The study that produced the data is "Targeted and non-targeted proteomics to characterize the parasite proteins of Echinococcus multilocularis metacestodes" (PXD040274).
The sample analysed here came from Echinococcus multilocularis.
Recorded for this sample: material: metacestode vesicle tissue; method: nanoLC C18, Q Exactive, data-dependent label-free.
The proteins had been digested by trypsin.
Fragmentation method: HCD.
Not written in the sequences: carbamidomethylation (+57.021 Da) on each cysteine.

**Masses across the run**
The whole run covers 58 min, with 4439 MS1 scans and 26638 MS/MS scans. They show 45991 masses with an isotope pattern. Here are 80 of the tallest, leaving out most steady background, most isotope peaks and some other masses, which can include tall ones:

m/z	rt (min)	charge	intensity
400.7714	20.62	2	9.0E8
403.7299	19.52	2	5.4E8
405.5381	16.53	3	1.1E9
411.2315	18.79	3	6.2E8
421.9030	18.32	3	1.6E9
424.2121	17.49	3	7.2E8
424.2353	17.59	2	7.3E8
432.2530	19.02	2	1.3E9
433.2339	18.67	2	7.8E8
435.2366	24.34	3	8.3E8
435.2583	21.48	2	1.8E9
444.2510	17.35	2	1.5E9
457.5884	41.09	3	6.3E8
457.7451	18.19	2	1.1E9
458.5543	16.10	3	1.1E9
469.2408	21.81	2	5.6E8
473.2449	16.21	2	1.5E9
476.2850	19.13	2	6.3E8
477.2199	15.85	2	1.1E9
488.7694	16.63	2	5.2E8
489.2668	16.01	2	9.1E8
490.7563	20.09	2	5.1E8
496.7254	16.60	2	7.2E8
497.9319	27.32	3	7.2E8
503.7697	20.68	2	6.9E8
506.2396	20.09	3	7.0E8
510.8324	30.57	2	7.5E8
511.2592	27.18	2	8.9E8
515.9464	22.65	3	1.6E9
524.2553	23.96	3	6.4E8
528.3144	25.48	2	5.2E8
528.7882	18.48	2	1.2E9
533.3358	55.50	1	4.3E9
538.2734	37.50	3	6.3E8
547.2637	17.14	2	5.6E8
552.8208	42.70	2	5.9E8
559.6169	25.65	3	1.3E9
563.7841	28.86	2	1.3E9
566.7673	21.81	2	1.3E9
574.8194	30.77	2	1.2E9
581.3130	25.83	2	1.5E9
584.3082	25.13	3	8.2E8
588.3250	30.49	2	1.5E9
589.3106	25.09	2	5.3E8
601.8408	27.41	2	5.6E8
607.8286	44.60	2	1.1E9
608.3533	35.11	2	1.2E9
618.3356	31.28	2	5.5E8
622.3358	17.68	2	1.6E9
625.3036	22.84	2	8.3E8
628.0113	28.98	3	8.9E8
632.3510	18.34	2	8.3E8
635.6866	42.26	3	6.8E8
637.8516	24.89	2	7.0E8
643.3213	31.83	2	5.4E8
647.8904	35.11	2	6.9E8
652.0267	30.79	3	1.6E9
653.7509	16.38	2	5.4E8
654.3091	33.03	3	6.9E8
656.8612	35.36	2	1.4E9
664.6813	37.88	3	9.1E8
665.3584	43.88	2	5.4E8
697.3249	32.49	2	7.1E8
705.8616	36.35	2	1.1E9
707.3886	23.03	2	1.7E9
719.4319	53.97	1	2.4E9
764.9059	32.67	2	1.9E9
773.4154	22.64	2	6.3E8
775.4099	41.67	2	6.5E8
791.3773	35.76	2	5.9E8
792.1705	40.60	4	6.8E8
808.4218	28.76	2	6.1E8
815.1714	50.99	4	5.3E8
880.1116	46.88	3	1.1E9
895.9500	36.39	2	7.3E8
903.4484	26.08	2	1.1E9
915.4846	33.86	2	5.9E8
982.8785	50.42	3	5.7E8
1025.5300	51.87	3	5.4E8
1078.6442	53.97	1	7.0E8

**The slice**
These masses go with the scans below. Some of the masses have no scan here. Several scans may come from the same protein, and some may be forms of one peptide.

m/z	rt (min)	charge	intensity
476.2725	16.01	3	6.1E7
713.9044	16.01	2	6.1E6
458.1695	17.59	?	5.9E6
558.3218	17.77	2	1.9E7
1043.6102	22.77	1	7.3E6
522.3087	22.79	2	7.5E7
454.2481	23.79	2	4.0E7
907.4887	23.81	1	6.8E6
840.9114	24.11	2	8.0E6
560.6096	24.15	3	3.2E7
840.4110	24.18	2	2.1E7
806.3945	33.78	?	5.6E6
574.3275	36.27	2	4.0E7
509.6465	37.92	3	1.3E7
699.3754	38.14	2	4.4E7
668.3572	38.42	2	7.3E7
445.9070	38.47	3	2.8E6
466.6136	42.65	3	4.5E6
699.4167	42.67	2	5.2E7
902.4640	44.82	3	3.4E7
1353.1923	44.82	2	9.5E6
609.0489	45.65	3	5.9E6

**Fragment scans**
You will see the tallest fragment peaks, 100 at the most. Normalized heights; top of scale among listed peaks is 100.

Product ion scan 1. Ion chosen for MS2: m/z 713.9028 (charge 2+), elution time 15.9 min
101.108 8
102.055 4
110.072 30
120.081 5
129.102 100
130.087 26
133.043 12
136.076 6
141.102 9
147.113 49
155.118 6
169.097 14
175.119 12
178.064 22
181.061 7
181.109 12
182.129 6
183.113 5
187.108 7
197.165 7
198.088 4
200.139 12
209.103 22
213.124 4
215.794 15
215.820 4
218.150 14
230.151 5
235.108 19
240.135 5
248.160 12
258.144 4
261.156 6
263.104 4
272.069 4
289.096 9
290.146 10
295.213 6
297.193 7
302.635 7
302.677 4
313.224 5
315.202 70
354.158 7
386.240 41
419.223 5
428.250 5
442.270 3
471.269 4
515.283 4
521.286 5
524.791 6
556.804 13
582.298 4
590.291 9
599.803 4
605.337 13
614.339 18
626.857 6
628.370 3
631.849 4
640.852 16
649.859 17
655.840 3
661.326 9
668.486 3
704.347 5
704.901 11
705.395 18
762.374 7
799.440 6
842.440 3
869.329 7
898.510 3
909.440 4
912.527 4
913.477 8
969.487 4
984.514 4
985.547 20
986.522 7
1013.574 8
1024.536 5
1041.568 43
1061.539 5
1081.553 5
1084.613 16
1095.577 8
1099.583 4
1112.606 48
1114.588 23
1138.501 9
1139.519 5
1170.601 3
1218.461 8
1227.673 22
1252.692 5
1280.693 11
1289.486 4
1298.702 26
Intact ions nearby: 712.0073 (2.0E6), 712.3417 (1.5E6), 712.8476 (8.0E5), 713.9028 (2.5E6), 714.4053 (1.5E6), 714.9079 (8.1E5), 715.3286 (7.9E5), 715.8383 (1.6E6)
Candidate sequences:
#1 KALESNRLEAPAK - 0.99
What each peak is: 101.108 is a1, 102.055 is Imm-E, 129.102 is y1-H2O, 130.087 is y1-NH3, 141.102 is internal AP-CO, 147.113 is y1, 169.097 is internal AP, 182.129 is b2-H2O, 183.113 is b2-NH3, 200.139 is b2, 218.150 is y2, 240.135 is internal APA, 295.213 is b3-H2O, 297.193 is y3-H2O, 313.224 is b3, 315.202 is y3, 386.240 is y4, 442.270 is b4, 471.269 is internal SNRL, 515.283 is y5, 521.286 is b9++, 556.804 is b10++, 605.337 is b11++, 614.339 is y11++, 628.370 is y6, 631.849 is b12-H2O++, 640.852 is b12++, 649.859 is y12++, 704.901 is precursor-H2O++, 705.395 is precursor-NH3++, 799.440 is b7, 898.510 is y8, 912.527 is b8, 985.547 is y9, 1013.574 is a9, 1024.536 is b9-NH3, 1041.568 is b9, 1084.613 is a10, 1095.577 is b10-NH3, 1112.606 is b10, 1114.588 is y10, 1227.673 is y11, 1280.693 is b12, 1298.702 is y12

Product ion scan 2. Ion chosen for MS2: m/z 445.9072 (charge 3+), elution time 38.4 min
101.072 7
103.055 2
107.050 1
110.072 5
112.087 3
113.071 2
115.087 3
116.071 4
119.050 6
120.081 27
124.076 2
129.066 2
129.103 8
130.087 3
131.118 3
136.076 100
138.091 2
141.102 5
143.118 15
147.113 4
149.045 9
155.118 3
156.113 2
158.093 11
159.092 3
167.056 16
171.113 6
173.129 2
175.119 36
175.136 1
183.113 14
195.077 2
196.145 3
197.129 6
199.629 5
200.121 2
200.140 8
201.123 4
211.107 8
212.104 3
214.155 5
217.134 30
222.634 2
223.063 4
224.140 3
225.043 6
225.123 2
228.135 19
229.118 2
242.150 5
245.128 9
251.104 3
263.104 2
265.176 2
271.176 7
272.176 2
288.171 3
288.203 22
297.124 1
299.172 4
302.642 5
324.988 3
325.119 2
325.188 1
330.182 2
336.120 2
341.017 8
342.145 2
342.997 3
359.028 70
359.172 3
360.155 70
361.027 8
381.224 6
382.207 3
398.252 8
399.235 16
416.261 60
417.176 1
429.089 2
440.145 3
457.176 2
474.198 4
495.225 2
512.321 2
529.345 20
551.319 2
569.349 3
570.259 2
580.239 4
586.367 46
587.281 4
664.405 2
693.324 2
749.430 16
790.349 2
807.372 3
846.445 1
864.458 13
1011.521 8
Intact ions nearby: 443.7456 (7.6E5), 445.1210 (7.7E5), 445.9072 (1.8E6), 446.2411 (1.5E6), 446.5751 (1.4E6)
Candidate sequences:
#1 INPFDYGLQIR - 0.99
What each peak is: 101.072 is Imm-Q, 112.087 is Imm-R-NH3, 120.081 is Imm-F, 136.076 is Imm-Y, 143.118 is internal GL-CO, 158.093 is y1-NH3, 171.113 is internal GL, 175.119 is y1, 200.121 is y3-NH3++, 200.140 is a2, 211.107 is b2-NH3, 212.104 is internal NP, 214.155 is internal LQ-CO, 217.134 is internal PF-CO, 228.135 is b2, 242.150 is internal LQ, 245.128 is internal PF, 263.104 is internal FD, 265.176 is y4++, 271.176 is y2-NH3, 288.203 is y2, 299.172 is internal GLQ, 325.188 is b3, 336.120 is internal DYG, 359.172 is internal NPF, 360.155 is internal PFD, 398.252 is y3-H2O, 399.235 is y3-NH3, 416.261 is y3, 474.198 is internal NPFD, 512.321 is y4-NH3, 529.345 is y4, 570.259 is b5-NH3, 580.239 is internal PFDYG, 586.367 is y5, 587.281 is b5, 693.324 is internal PFDYGL, 749.430 is y6, 807.372 is b7, 846.445 is y7-H2O, 864.458 is y7, 1011.521 is y8

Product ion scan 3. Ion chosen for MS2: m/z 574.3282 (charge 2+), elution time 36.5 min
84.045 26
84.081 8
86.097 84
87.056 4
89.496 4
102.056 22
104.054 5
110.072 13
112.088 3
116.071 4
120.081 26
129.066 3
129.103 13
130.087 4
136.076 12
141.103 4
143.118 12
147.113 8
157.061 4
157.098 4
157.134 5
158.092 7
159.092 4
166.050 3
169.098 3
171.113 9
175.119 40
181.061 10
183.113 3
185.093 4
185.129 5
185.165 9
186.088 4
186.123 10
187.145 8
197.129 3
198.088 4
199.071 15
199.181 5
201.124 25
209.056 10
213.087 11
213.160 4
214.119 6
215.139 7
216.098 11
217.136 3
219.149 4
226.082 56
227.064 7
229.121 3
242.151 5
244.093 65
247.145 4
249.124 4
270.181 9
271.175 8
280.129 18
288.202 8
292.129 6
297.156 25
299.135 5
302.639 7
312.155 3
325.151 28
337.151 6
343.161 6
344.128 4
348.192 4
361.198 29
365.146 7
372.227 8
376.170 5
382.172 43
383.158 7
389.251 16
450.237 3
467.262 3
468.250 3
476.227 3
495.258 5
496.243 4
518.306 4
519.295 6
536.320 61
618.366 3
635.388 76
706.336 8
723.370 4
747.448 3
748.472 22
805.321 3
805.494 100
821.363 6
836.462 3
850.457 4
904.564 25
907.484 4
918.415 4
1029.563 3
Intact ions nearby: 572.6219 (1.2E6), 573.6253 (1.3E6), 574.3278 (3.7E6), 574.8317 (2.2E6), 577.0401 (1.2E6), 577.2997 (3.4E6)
Candidate sequences:
#1 ENVGLVFTIR - 0.99
What each peak is: 84.045 is Imm-E-H2O, 86.097 is Imm-L/I, 87.056 is Imm-N, 102.056 is a1, 112.088 is Imm-R-NH3, 120.081 is Imm-F, 129.103 is internal VG-CO, 143.118 is internal GL-CO, 157.098 is internal VG, 158.092 is y1-NH3, 171.113 is internal GL, 175.119 is y1, 185.165 is internal LV-CO, 186.123 is internal NV-CO, 187.145 is internal TI-CO, 197.129 is internal TI-H2O, 213.160 is internal LV, 214.119 is internal NV, 215.139 is internal TI, 216.098 is a2, 219.149 is internal VF-CO, 226.082 is b2-H2O, 227.064 is b2-NH3, 244.093 is b2, 247.145 is internal VF, 249.124 is internal FT, 270.181 is internal VGL, 271.175 is y2-NH3, 288.202 is y2, 325.151 is b3-H2O, 343.161 is b3, 348.192 is internal VFT, 372.227 is y3-NH3, 382.172 is b4-H2O, 383.158 is b4-NH3, 389.251 is y3, 495.258 is b5-H2O, 496.243 is b5-NH3, 518.306 is y4-H2O, 519.295 is y4-NH3, 536.320 is y4, 618.366 is y5-NH3, 635.388 is y5, 748.472 is y6, 805.494 is y7, 904.564 is y8

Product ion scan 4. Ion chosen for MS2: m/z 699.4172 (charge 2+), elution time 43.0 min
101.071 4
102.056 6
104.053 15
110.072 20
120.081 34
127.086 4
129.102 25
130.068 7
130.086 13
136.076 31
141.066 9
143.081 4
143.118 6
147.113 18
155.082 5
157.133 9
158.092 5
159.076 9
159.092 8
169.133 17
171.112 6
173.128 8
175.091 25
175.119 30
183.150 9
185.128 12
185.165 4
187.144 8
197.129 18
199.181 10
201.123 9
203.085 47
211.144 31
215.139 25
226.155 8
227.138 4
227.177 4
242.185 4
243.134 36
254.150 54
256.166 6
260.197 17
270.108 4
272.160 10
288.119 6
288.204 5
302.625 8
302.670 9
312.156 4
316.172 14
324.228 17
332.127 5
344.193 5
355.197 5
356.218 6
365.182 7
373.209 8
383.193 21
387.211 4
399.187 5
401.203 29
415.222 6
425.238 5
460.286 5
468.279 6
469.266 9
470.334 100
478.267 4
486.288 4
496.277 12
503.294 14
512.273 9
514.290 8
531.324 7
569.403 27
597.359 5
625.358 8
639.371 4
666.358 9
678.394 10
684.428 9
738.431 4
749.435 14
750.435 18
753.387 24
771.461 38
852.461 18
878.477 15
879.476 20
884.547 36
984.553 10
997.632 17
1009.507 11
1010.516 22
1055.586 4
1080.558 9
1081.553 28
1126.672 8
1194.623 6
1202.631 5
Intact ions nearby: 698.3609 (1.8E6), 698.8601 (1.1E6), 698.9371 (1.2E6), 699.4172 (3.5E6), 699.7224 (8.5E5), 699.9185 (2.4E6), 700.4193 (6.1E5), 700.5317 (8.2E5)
Candidate sequences:
#1 GTIEILSDVPLIK - 0.99
What each peak is: 102.056 is Imm-E, 129.102 is y1-H2O, 130.086 is y1-NH3, 141.066 is b2-H2O, 147.113 is y1, 159.076 is b2, 242.185 is y2-H2O, 254.150 is b3-H2O, 260.197 is y2, 272.160 is b3, 312.156 is internal DVP, 324.228 is internal PLI, 356.218 is internal IEI, 373.209 is a4, 383.193 is b4-H2O, 399.187 is internal SDVP, 401.203 is b4, 415.222 is internal LSDV, 425.238 is internal DVPL, 470.334 is y4, 496.277 is b5-H2O, 514.290 is b5, 569.403 is y5, 684.428 is y6, 771.461 is y7, 884.547 is y8, 997.632 is y9, 1126.672 is y10

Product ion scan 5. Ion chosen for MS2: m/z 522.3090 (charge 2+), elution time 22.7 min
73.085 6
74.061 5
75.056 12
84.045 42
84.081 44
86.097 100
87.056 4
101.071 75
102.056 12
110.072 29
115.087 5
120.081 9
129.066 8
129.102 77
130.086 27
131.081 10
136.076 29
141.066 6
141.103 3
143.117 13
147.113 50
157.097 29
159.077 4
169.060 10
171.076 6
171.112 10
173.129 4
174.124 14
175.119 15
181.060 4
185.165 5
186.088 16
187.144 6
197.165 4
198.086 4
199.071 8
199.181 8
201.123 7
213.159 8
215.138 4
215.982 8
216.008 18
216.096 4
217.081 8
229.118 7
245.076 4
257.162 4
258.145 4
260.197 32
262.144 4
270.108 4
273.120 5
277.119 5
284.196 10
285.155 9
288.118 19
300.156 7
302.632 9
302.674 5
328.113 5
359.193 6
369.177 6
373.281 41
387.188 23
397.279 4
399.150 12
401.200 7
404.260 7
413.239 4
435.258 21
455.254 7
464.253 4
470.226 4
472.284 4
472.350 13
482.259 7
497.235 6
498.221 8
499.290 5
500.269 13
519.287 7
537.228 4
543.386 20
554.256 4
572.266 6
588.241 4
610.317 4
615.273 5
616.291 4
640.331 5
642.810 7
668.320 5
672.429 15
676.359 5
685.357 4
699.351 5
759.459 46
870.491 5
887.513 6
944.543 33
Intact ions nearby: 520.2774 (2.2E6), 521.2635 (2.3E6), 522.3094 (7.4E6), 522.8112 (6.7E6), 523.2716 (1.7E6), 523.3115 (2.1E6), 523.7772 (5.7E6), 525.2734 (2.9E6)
Candidate sequences:
#1 VGQSEAVLLK - 0.99
What each peak is: 84.045 is Imm-E-H2O, 84.081 is Imm-K-NH3, 86.097 is Imm-L/I, 101.071 is Imm-Q, 102.056 is Imm-E, 129.102 is a2, 130.086 is y1-NH3, 143.117 is internal AV-CO, 147.113 is y1, 157.097 is b2, 171.112 is internal AV, 185.165 is internal VL-CO, 186.088 is internal GQ, 198.086 is internal QS-H2O, 199.071 is internal SE-H2O, 213.159 is internal VL, 216.096 is internal QS, 217.081 is internal SE, 257.162 is a3, 260.197 is y2, 270.108 is internal SEA-H2O, 273.120 is internal GQS, 284.196 is internal AVL, 285.155 is b3, 288.118 is internal SEA, 300.156 is internal EAV, 373.281 is y3, 387.188 is internal SEAV, 397.279 is internal AVLL, 413.239 is internal EAVL, 435.258 is y8-H2O++, 472.350 is y4, 543.386 is y5, 554.256 is b6-H2O, 572.266 is b6, 672.429 is y6, 759.459 is y7, 870.491 is y8-NH3, 887.513 is y8, 944.543 is y9

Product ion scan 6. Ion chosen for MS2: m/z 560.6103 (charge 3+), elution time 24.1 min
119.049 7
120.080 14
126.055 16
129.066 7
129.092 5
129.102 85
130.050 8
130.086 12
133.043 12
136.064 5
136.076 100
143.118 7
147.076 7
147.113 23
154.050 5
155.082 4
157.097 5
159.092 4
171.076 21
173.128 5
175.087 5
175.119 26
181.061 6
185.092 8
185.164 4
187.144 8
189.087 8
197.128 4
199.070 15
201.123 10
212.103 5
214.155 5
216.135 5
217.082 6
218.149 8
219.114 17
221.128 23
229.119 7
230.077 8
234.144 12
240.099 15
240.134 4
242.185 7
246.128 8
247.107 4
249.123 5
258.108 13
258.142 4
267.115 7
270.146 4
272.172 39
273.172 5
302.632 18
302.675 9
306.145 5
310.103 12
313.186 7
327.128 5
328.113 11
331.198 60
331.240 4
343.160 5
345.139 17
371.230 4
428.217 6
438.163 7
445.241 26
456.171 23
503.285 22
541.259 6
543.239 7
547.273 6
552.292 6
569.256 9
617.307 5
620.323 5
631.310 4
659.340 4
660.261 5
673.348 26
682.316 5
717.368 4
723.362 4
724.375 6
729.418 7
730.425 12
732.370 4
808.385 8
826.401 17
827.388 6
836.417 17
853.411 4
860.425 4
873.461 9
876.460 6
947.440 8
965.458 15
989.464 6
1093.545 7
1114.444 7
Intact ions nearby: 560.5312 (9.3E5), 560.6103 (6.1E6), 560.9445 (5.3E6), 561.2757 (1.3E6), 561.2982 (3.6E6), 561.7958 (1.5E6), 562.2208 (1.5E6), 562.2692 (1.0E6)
Candidate sequences:
#1 ESEQIKEYLDNPSK - 0.99
What each peak is: 129.102 is y1-H2O, 130.086 is y1-NH3, 136.076 is Imm-Y, 147.113 is y1, 157.097 is y3-H2O++, 185.092 is internal PS, 189.087 is a2, 199.070 is b2-H2O, 201.123 is internal LD-CO, 212.103 is internal NP, 216.135 is y2-H2O, 217.082 is b2, 229.119 is internal LD, 230.077 is internal DN, 234.144 is y2, 240.099 is internal EQ-H2O, 240.134 is internal KE-H2O, 242.185 is internal IK, 258.108 is internal EQ, 258.142 is internal KE, 313.186 is y3-H2O, 327.128 is internal DNP, 328.113 is b3-H2O, 331.198 is y3, 343.160 is internal LDN, 345.139 is internal SEQ, 371.230 is internal IKE, 428.217 is y4-NH3, 445.241 is y4, 456.171 is b4-H2O, 543.239 is y5-NH3, 547.273 is y9++, 569.256 is b5-H2O, 659.340 is y11-NH3++, 673.348 is y6, 723.362 is y12-H2O++, 732.370 is y12++, 826.401 is b7-H2O, 827.388 is b7-NH3, 836.417 is y7, 947.440 is y8-H2O, 965.458 is y8, 989.464 is b8-H2O, 1093.545 is y9

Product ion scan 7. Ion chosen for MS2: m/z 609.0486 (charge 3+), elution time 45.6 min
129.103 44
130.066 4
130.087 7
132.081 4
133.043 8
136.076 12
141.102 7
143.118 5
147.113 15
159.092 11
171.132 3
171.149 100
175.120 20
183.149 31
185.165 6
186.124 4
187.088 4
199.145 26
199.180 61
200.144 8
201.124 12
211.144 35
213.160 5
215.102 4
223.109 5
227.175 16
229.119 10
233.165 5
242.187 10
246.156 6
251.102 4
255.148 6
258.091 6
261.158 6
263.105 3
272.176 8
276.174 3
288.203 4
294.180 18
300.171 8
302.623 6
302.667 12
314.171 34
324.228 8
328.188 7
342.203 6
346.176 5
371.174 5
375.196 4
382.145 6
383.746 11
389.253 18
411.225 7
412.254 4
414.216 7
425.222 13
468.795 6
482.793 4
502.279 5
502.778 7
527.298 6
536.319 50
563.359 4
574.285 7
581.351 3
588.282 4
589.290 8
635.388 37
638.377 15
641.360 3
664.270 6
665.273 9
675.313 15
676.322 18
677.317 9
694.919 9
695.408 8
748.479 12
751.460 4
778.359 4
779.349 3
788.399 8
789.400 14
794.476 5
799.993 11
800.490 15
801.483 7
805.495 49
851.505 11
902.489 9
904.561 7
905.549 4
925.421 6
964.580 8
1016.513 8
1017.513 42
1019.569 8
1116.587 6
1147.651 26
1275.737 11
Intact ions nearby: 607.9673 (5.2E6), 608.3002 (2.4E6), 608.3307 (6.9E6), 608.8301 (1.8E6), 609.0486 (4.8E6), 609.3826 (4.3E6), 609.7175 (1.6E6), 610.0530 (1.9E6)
Against scan 3, the neutral mass is about 677.48 Da heavier. Recurring here: that scan's y1, y2, y3, y4, y5, y6, y7 and y8.
Candidate sequences:
#1 LLPLLKENVGLVFTIR - 0.99
What each peak is: 175.120 is y1, 186.124 is y3-H2O++, 199.180 is a2, 227.175 is b2, 288.203 is y2, 324.228 is b3, 389.253 is y3, 536.319 is y4, 635.388 is y5, 638.377 is y11++, 694.919 is y12++, 695.408 is internal PLLKEN, 748.479 is y6, 751.460 is y13++, 799.993 is y14++, 800.490 is y14++ iso1, 805.495 is y7, 904.561 is y8, 1147.651 is y10, 1275.737 is y11
Looks chimeric with: VVDLISYMFK [z=2] - 147.113 is y1, 199.145 is b2, 294.180 is y2, 314.171 is b3, 425.222 is y3, 588.282 is y4, 788.399 is y6, 1016.513 is y8

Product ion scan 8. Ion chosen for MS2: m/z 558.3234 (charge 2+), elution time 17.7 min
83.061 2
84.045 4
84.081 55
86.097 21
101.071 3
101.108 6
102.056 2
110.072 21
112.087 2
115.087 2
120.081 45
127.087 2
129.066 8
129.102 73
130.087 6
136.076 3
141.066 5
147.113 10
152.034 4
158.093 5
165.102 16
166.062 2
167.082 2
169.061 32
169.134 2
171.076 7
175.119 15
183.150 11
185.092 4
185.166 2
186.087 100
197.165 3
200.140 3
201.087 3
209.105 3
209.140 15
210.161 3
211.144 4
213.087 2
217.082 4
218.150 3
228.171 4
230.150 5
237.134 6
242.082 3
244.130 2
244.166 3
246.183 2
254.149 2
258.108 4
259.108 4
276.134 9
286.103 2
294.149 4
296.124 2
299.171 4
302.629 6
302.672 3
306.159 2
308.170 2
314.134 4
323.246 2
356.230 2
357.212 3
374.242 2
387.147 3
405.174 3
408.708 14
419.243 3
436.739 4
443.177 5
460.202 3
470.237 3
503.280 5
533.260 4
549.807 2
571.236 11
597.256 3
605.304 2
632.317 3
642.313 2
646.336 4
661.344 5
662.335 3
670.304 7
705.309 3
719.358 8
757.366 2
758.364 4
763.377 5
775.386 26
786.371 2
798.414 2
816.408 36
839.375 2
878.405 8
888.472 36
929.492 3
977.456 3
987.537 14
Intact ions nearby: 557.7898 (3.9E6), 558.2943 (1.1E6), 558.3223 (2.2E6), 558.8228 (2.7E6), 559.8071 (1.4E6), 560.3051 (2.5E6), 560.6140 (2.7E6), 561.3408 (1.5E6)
Candidate sequences:
#1 KVINNQLMR - 0.99
What each peak is: 84.045 is Imm-Q-NH3, 84.081 is Imm-K-NH3, 86.097 is Imm-L/I, 101.071 is Imm-Q, 101.108 is a1, 112.087 is Imm-R-NH3, 158.093 is y1-NH3, 175.119 is y1, 210.161 is b2-H2O, 211.144 is b2-NH3, 228.171 is b2, 306.159 is y2, 323.246 is b3-H2O, 419.243 is y3, 549.807 is precursor-NH3++, 661.344 is y5, 758.364 is y6-NH3, 775.386 is y6, 888.472 is y7, 987.537 is y8

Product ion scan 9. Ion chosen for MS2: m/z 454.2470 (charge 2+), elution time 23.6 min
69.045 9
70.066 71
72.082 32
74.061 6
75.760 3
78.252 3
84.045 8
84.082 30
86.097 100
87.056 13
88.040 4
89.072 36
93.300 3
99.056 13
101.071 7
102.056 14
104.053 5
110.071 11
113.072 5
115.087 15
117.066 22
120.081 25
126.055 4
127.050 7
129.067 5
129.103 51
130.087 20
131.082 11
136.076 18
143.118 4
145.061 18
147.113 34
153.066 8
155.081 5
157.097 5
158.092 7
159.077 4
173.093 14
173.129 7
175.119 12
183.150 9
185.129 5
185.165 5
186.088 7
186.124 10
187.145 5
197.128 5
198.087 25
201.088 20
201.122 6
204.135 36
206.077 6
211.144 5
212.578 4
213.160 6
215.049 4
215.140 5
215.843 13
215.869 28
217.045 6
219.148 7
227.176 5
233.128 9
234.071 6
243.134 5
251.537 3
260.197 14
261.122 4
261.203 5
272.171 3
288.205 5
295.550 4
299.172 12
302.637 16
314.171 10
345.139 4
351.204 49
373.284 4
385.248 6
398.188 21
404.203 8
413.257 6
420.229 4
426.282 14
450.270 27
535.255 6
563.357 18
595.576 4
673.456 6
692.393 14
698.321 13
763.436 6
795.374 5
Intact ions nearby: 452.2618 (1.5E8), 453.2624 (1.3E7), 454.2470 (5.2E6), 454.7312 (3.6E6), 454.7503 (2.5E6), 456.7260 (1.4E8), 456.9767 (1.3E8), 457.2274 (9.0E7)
Candidate sequences:
#1 GSAEIVFGK - 0.99
What each peak is: 72.082 is Imm-V, 84.045 is Imm-E-H2O, 84.082 is Imm-K-NH3, 86.097 is Imm-L/I, 102.056 is Imm-E, 117.066 is a2, 120.081 is Imm-F, 127.050 is b2-H2O, 129.103 is y1-H2O, 130.087 is y1-NH3, 145.061 is b2, 147.113 is y1, 186.124 is y2-H2O, 198.087 is b3-H2O, 204.135 is y2, 314.171 is internal AEI, 345.139 is b4, 351.204 is y3, 450.270 is y4, 563.357 is y5, 692.393 is y6, 763.436 is y7

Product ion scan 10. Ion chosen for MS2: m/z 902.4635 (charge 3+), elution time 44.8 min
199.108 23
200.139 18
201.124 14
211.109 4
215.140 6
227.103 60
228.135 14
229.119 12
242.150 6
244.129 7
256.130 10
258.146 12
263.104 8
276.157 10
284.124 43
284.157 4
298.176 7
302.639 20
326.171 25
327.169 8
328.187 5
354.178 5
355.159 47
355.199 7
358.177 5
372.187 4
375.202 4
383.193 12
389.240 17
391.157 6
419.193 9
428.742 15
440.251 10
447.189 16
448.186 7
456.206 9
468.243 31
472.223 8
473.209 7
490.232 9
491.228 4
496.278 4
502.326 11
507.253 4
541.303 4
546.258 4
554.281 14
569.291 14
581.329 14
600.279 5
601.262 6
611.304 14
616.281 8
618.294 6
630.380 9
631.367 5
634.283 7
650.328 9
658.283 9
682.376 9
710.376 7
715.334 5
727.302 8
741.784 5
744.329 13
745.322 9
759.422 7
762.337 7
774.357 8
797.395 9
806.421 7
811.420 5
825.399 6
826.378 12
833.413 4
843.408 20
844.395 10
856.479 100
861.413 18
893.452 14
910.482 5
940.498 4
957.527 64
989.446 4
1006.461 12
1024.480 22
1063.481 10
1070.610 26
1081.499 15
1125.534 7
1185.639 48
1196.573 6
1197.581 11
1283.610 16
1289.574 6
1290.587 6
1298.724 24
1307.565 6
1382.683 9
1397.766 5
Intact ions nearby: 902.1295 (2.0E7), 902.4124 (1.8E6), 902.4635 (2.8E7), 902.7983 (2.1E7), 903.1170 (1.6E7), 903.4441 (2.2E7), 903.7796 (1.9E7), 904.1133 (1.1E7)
Candidate sequences:
#1 QVFDQGSVYGPEVLDITPEQIIEK via the M+1 peak - 0.99
What each peak is: 199.108 is internal TP, 200.139 is a2, 201.124 is internal EV-CO, 211.109 is b2-NH3, 215.140 is internal IT, 227.103 is internal PE, 228.135 is b2, 229.119 is internal EV, 242.150 is internal QI, 244.129 is internal GSV, 258.146 is y2-H2O, 263.104 is internal FD, 276.157 is y2, 284.124 is internal GPE, 326.171 is internal PEV, 328.187 is internal VLD, 355.159 is internal PEQ, 358.177 is b3-NH3, 372.187 is internal QGSV, 375.202 is b3, 383.193 is internal GPEV, 389.240 is y3, 428.742 is y7++, 447.189 is internal YGPE, 448.186 is internal FDQG, 456.206 is internal TPEQ, 468.243 is internal PEQI, 472.223 is b4-H2O, 473.209 is b4-NH3, 490.232 is b4, 502.326 is y4, 554.281 is internal PEVLD, 581.329 is internal PEQII, 600.279 is b5-H2O, 601.262 is b5-NH3, 618.294 is b5, 630.380 is y5, 658.283 is b6-NH3, 710.376 is internal PEQIIE, 744.329 is b7-H2O, 745.322 is b7-NH3, 759.422 is y6, 762.337 is b7, 833.413 is a8, 843.408 is b8-H2O, 844.395 is b8-NH3, 856.479 is y7, 861.413 is b8, 940.498 is y8-NH3, 957.527 is y8, 1006.461 is b9-H2O, 1024.480 is b9, 1063.481 is b10-H2O, 1070.610 is y9, 1081.499 is b10, 1185.639 is y10, 1289.574 is b12-H2O, 1290.587 is b12-NH3, 1298.724 is y11, 1397.766 is y12

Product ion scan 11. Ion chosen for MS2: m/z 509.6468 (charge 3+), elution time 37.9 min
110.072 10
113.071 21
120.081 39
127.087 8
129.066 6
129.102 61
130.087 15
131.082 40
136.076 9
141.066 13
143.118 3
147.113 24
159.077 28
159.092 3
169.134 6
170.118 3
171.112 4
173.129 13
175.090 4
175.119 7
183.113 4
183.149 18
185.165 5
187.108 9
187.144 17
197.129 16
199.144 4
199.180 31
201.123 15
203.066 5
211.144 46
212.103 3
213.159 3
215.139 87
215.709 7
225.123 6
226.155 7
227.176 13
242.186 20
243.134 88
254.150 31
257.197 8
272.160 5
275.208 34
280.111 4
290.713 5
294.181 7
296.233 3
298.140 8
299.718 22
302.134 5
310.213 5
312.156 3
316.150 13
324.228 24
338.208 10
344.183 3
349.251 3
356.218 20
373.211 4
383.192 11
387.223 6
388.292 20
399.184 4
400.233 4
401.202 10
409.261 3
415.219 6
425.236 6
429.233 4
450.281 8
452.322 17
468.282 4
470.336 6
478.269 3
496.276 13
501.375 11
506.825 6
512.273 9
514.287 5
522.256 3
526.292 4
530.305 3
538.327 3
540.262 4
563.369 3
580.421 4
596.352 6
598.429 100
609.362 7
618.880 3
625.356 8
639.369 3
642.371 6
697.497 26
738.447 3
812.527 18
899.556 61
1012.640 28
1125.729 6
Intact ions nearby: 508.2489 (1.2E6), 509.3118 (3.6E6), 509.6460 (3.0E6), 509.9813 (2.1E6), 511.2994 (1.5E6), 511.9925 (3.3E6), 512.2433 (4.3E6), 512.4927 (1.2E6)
Candidate sequences:
#1 GTIEILSDVPLIKK via the M+1 peak - 0.99
What each peak is: 129.102 is y1-H2O, 130.087 is y1-NH3, 131.082 is a2, 141.066 is b2-H2O, 147.113 is y1, 159.077 is b2, 254.150 is b3-H2O, 257.197 is y2-H2O, 272.160 is b3, 275.208 is y2, 298.140 is internal LSD-H2O, 299.718 is y5++, 302.134 is internal SDV, 310.213 is internal VPL, 312.156 is internal DVP, 316.150 is internal LSD, 324.228 is internal PLI, 338.208 is internal IEI-H2O, 344.183 is internal TIE, 349.251 is y6++, 356.218 is internal IEI, 373.211 is a4, 383.192 is b4-H2O, 388.292 is y3, 401.202 is b4, 415.219 is internal LSDV, 429.233 is internal ILSD, 450.281 is y8++, 452.322 is internal PLIK, 496.276 is b5-H2O, 501.375 is y4, 506.825 is y9++, 514.287 is b5, 563.369 is y10++, 598.429 is y5, 609.362 is b6-H2O, 618.880 is y11-H2O++, 697.497 is y6, 812.527 is y7, 899.556 is y8, 1012.640 is y9, 1125.729 is y10

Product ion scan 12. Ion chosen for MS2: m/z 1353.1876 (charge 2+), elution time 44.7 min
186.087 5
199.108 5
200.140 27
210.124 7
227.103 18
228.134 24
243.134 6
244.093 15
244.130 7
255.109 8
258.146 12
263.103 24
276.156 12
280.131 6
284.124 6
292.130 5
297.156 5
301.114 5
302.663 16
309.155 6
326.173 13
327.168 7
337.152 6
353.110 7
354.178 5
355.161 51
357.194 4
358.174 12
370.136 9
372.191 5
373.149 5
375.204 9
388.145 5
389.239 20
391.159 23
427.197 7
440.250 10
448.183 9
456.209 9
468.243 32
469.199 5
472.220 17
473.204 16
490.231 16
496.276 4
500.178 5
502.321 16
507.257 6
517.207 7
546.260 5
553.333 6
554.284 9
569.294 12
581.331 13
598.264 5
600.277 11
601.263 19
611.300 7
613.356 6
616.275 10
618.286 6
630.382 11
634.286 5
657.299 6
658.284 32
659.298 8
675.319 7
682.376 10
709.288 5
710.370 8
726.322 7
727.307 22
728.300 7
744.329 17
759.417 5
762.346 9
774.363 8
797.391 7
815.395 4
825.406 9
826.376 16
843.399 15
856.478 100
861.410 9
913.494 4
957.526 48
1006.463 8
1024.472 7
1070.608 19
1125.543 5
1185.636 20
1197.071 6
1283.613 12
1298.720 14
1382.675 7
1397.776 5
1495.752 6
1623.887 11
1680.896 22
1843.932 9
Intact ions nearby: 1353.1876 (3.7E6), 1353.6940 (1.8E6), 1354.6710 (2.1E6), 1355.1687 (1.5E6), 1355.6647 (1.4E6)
Candidate sequences:
#1 QVFDQGSVYGPEVLDITPEQIIEK via the M+1 peak - 0.99
What each peak is: 186.087 is internal QG, 199.108 is internal TP, 200.140 is a2, 210.124 is b2-H2O, 227.103 is internal PE, 228.134 is b2, 243.134 is internal IE, 244.093 is internal DQ, 244.130 is internal GSV, 258.146 is y2-H2O, 263.103 is internal FD, 276.156 is y2, 284.124 is internal GPE, 301.114 is internal DQG, 326.173 is internal PEV, 337.152 is internal PEQ-H2O, 355.161 is internal PEQ, 357.194 is b3-H2O, 358.174 is b3-NH3, 375.204 is b3, 388.145 is internal DQGS, 389.239 is y3, 391.159 is internal FDQ, 448.183 is internal FDQG, 456.209 is internal TPEQ, 468.243 is internal PEQI, 472.220 is b4-H2O, 473.204 is b4-NH3, 490.231 is b4, 502.321 is y4, 554.284 is internal PEVLD, 581.331 is internal PEQII, 600.277 is b5-H2O, 601.263 is b5-NH3, 613.356 is y5-NH3, 618.286 is b5, 630.382 is y5, 657.299 is b6-H2O, 658.284 is b6-NH3, 675.319 is b6, 710.370 is internal PEQIIE, 744.329 is b7-H2O, 759.417 is y6, 762.346 is b7, 843.399 is b8-H2O, 856.478 is y7, 861.410 is b8, 913.494 is y16-H2O++, 957.526 is y8, 1006.463 is b9-H2O, 1024.472 is b9, 1070.608 is y9, 1185.636 is y10, 1298.720 is y11, 1397.776 is y12, 1623.887 is y14, 1680.896 is y15

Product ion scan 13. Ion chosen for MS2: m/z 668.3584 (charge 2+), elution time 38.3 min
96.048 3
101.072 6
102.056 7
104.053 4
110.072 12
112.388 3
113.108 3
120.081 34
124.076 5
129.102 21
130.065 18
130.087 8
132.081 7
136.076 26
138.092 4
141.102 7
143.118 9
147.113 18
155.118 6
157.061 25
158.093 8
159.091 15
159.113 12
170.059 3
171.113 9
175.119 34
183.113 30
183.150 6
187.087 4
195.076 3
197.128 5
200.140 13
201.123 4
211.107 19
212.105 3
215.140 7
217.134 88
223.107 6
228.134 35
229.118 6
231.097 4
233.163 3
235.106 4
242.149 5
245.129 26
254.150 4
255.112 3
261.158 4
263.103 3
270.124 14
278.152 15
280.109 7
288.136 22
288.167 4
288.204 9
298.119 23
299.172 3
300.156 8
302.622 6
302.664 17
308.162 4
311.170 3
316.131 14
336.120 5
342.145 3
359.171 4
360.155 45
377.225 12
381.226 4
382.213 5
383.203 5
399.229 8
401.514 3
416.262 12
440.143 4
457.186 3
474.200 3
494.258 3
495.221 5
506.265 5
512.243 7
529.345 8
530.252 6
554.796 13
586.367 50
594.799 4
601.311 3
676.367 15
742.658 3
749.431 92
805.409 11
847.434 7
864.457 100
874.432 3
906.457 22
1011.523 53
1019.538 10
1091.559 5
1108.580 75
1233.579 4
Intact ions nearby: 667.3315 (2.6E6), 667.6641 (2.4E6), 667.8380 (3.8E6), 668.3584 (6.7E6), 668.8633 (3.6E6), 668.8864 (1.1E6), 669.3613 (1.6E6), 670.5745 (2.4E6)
Same neutral mass as scan 2, at another charge and at about the same time. Recurring here: scan 2's y1, y2, y3, y4, y5, y6, y7 and y8.
Candidate sequences:
#1 INPFDYGLQIR - 0.99
What each peak is: 101.072 is Imm-Q, 120.081 is Imm-F, 136.076 is Imm-Y, 143.118 is internal GL-CO, 158.093 is y1-NH3, 171.113 is internal GL, 175.119 is y1, 200.140 is a2, 211.107 is b2-NH3, 212.105 is internal NP, 217.134 is internal PF-CO, 228.134 is b2, 235.106 is internal FD-CO, 242.149 is internal LQ, 245.129 is internal PF, 263.103 is internal FD, 288.204 is y2, 299.172 is internal GLQ, 308.162 is b3-NH3, 336.120 is internal DYG, 359.171 is internal NPF, 360.155 is internal PFD, 416.262 is y3, 474.200 is internal NPFD, 506.265 is y8++, 529.345 is y4, 554.796 is y9++, 586.367 is y5, 749.431 is y6, 847.434 is y7-NH3, 864.457 is y7, 1011.523 is y8, 1091.559 is y9-NH3, 1108.580 is y9
Looks chimeric with: EWITEGLEVMK [z=2] - 147.113 is y1, 278.152 is y2, 316.131 is b2, 377.225 is y3, 676.367 is y6, 805.409 is y7, 906.457 is y8, 1019.538 is y9

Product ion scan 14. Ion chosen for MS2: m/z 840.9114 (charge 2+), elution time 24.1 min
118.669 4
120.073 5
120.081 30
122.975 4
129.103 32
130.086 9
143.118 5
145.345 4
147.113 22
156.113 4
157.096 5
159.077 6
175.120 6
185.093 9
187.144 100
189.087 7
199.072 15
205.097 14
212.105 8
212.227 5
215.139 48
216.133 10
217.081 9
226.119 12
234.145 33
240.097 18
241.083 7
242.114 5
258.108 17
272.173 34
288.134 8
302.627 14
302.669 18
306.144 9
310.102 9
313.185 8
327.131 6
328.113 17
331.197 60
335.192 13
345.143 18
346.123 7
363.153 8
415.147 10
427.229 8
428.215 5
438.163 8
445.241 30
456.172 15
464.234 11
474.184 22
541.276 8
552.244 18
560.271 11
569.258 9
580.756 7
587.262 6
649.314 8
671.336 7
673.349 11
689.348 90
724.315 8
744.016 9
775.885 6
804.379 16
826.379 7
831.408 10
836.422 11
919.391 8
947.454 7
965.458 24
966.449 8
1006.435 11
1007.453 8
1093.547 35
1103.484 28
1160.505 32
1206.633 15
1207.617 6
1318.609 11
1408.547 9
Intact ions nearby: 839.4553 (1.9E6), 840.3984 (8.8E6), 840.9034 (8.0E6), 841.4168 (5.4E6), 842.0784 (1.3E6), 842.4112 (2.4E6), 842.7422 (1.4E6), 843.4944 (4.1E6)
Candidate sequences:
#1 ESEQIKEYLDNPSK via the M+1 peak - 0.99
What each peak is: 129.103 is y1-H2O, 130.086 is y1-NH3, 147.113 is y1, 189.087 is a2, 199.072 is b2-H2O, 216.133 is y2-H2O, 217.081 is b2, 234.145 is y2, 313.185 is y3-H2O, 327.131 is internal DNP, 328.113 is b3-H2O, 331.197 is y3, 346.123 is b3, 427.229 is y4-H2O, 428.215 is y4-NH3, 445.241 is y4, 456.172 is b4-H2O, 474.184 is b4, 560.271 is y5, 569.258 is b5-H2O, 587.262 is b5, 673.349 is y6, 775.885 is y13++, 826.379 is b7-H2O, 831.408 is precursor-H2O++, 836.422 is y7, 947.454 is y8-H2O, 965.458 is y8, 1007.453 is b8, 1093.547 is y9, 1206.633 is y10

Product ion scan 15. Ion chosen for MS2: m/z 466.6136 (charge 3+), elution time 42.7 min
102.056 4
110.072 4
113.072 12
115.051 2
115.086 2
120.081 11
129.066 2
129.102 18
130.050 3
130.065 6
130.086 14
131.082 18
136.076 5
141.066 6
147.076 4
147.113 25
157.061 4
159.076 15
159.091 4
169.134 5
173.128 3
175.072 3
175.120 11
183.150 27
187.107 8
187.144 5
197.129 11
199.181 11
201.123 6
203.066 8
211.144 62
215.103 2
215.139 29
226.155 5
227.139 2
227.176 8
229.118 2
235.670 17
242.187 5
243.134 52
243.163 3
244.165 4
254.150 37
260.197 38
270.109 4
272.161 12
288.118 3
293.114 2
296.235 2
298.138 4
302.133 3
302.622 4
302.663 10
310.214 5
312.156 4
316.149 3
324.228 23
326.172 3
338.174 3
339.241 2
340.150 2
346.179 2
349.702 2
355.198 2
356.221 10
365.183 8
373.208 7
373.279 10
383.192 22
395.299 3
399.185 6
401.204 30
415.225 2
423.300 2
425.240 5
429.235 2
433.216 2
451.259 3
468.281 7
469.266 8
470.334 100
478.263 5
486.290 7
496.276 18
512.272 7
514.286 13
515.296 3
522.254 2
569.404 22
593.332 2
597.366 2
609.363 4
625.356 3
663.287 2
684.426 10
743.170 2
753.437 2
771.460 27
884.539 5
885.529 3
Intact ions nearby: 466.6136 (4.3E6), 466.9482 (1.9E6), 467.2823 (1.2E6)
Same neutral mass as scan 4, in a different charge state and at about the same time. Shared peaks include scan 4's b5, y1, y2, y4, y5, y6, y7 and y8.
Candidate sequences:
#1 GTIEILSDVPLIK - 0.99
What each peak is: 102.056 is Imm-E, 129.102 is y1-H2O, 130.086 is y1-NH3, 131.082 is a2, 141.066 is b2-H2O, 147.113 is y1, 159.076 is b2, 169.134 is internal VP-CO, 173.128 is internal LS-CO, 175.072 is internal SD-CO, 183.150 is internal PL-CO, 187.107 is internal DV-CO, 187.144 is y3++, 197.129 is internal VP, 199.181 is internal IL-CO, 201.123 is internal LS, 203.066 is internal SD, 211.144 is internal PL, 215.103 is internal DV, 215.139 is internal TI, 227.176 is internal IL, 235.670 is y4++, 242.187 is y2-H2O, 243.134 is internal IE, 244.165 is a3, 254.150 is b3-H2O, 260.197 is y2, 272.161 is b3, 298.138 is internal LSD-H2O, 302.133 is internal SDV, 310.214 is internal VPL, 312.156 is internal DVP, 316.149 is internal LSD, 324.228 is internal PLI, 356.221 is internal IEI, 373.208 is a4, 373.279 is y3, 383.192 is b4-H2O, 399.185 is internal SDVP, 401.204 is b4, 423.300 is internal VPLI, 425.240 is internal DVPL, 429.235 is internal ILSD, 470.334 is y4, 486.290 is a5, 496.276 is b5-H2O, 514.286 is b5, 569.404 is y5, 609.363 is b6-H2O, 684.426 is y6, 771.460 is y7, 884.539 is y8

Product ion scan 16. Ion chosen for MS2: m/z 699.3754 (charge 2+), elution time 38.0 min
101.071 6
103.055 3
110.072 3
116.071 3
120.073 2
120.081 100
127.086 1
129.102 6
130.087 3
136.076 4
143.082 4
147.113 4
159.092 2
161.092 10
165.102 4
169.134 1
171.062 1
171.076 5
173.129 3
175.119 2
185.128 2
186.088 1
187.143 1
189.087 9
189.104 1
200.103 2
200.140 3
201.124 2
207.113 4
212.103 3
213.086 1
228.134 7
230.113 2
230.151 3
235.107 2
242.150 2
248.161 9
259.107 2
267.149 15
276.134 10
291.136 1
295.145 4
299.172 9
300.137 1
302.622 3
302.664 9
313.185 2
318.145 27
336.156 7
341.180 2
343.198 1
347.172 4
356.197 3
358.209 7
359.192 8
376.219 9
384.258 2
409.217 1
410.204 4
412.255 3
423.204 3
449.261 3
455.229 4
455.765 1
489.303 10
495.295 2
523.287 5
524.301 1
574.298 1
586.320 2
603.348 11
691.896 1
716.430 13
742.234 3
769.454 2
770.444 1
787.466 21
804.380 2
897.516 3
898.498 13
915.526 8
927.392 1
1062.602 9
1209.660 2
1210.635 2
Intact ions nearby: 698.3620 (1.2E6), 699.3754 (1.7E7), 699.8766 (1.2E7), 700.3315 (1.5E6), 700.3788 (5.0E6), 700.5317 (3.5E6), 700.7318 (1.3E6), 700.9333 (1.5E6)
Candidate sequences:
#1 TSFFQALNIQTK - 0.99
What each peak is: 101.071 is Imm-Q, 120.081 is Imm-F, 129.102 is y1-H2O, 130.087 is y1-NH3, 147.113 is y1, 161.092 is a2, 171.076 is b2-H2O, 185.128 is internal AL, 189.087 is b2, 200.103 is internal QA, 200.140 is internal LN-CO, 207.113 is internal SF-CO, 212.103 is internal QT-H2O, 228.134 is internal LN, 230.113 is internal QT, 230.151 is y2-H2O, 235.107 is internal SF, 242.150 is internal IQ, 248.161 is y2, 267.149 is internal FF-CO, 276.134 is internal FQ, 295.145 is internal FF, 299.172 is internal ALN, 313.185 is internal QAL, 318.145 is b3-H2O, 336.156 is b3, 343.198 is internal IQT, 347.172 is internal FQA, 358.209 is y3-H2O, 359.192 is y3-NH3, 376.219 is y3, 412.255 is internal ALNI, 423.204 is internal FFQ, 449.261 is y8-H2O++, 489.303 is y4, 523.287 is y9-NH3++, 586.320 is y5-NH3, 603.348 is y5, 716.430 is y6, 769.454 is y7-H2O, 770.444 is y7-NH3, 787.466 is y7, 897.516 is y8-H2O, 898.498 is y8-NH3, 915.526 is y8, 1062.602 is y9, 1209.660 is y10

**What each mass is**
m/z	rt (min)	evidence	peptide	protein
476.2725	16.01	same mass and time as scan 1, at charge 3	KALESNRLEAPAK	60S acidic ribosomal protein P0 (A0A068Y9A4)
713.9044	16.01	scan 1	KALESNRLEAPAK	60S acidic ribosomal protein P0 (A0A068Y9A4)
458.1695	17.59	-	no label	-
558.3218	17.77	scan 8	KVINNQLMR	60S acidic ribosomal protein P0 (A0A068Y9A4)
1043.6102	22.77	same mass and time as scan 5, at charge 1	VGQSEAVLLK	60S acidic ribosomal protein P0 (A0A068Y9A4)
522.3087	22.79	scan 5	VGQSEAVLLK	60S acidic ribosomal protein P0 (A0A068Y9A4)
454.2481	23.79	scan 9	GSAEIVFGK	60S acidic ribosomal protein P0 (A0A068Y9A4)
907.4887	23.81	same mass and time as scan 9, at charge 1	GSAEIVFGK	60S acidic ribosomal protein P0 (A0A068Y9A4)
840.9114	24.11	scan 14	ESEQIKEYLDNPSK via the M+1 peak	60S acidic ribosomal protein P0 (A0A068Y9A4)
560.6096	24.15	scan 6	ESEQIKEYLDNPSK	60S acidic ribosomal protein P0 (A0A068Y9A4)
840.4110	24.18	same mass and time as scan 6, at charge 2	ESEQIKEYLDNPSK	60S acidic ribosomal protein P0 (A0A068Y9A4)
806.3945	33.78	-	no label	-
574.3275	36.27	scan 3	ENVGLVFTIR	60S acidic ribosomal protein P0 (A0A068Y9A4)
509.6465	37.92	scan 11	GTIEILSDVPLIKK via the M+1 peak	60S acidic ribosomal protein P0 (A0A068Y9A4)
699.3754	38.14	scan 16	TSFFQALNIQTK	60S acidic ribosomal protein P0 (A0A068Y9A4)
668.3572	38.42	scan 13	INPFDYGLQIR	60S acidic ribosomal protein P0 (A0A068Y9A4)
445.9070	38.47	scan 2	INPFDYGLQIR	60S acidic ribosomal protein P0 (A0A068Y9A4)
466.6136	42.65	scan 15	GTIEILSDVPLIK	60S acidic ribosomal protein P0 (A0A068Y9A4)
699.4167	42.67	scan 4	GTIEILSDVPLIK	60S acidic ribosomal protein P0 (A0A068Y9A4)
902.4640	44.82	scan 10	QVFDQGSVYGPEVLDITPEQIIEK via the M+1 peak	60S acidic ribosomal protein P0 (A0A068Y9A4)
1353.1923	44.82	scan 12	QVFDQGSVYGPEVLDITPEQIIEK via the M+1 peak	60S acidic ribosomal protein P0 (A0A068Y9A4)
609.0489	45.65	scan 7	LLPLLKENVGLVFTIR	60S acidic ribosomal protein P0 (A0A068Y9A4)

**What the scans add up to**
- Scans 1, 2, 3, 4, 5, 6, 7, 8, 9, 10, 11, 12, 13, 14, 15 and 16: 12 peptides of 60S acidic ribosomal protein P0 (A0A068Y9A4). These scans cover residues 49-57, 63-71, 78-93, 100-112, 135-146, 150-163, 167-176, 180-214 and 261-274 of its 323 residues.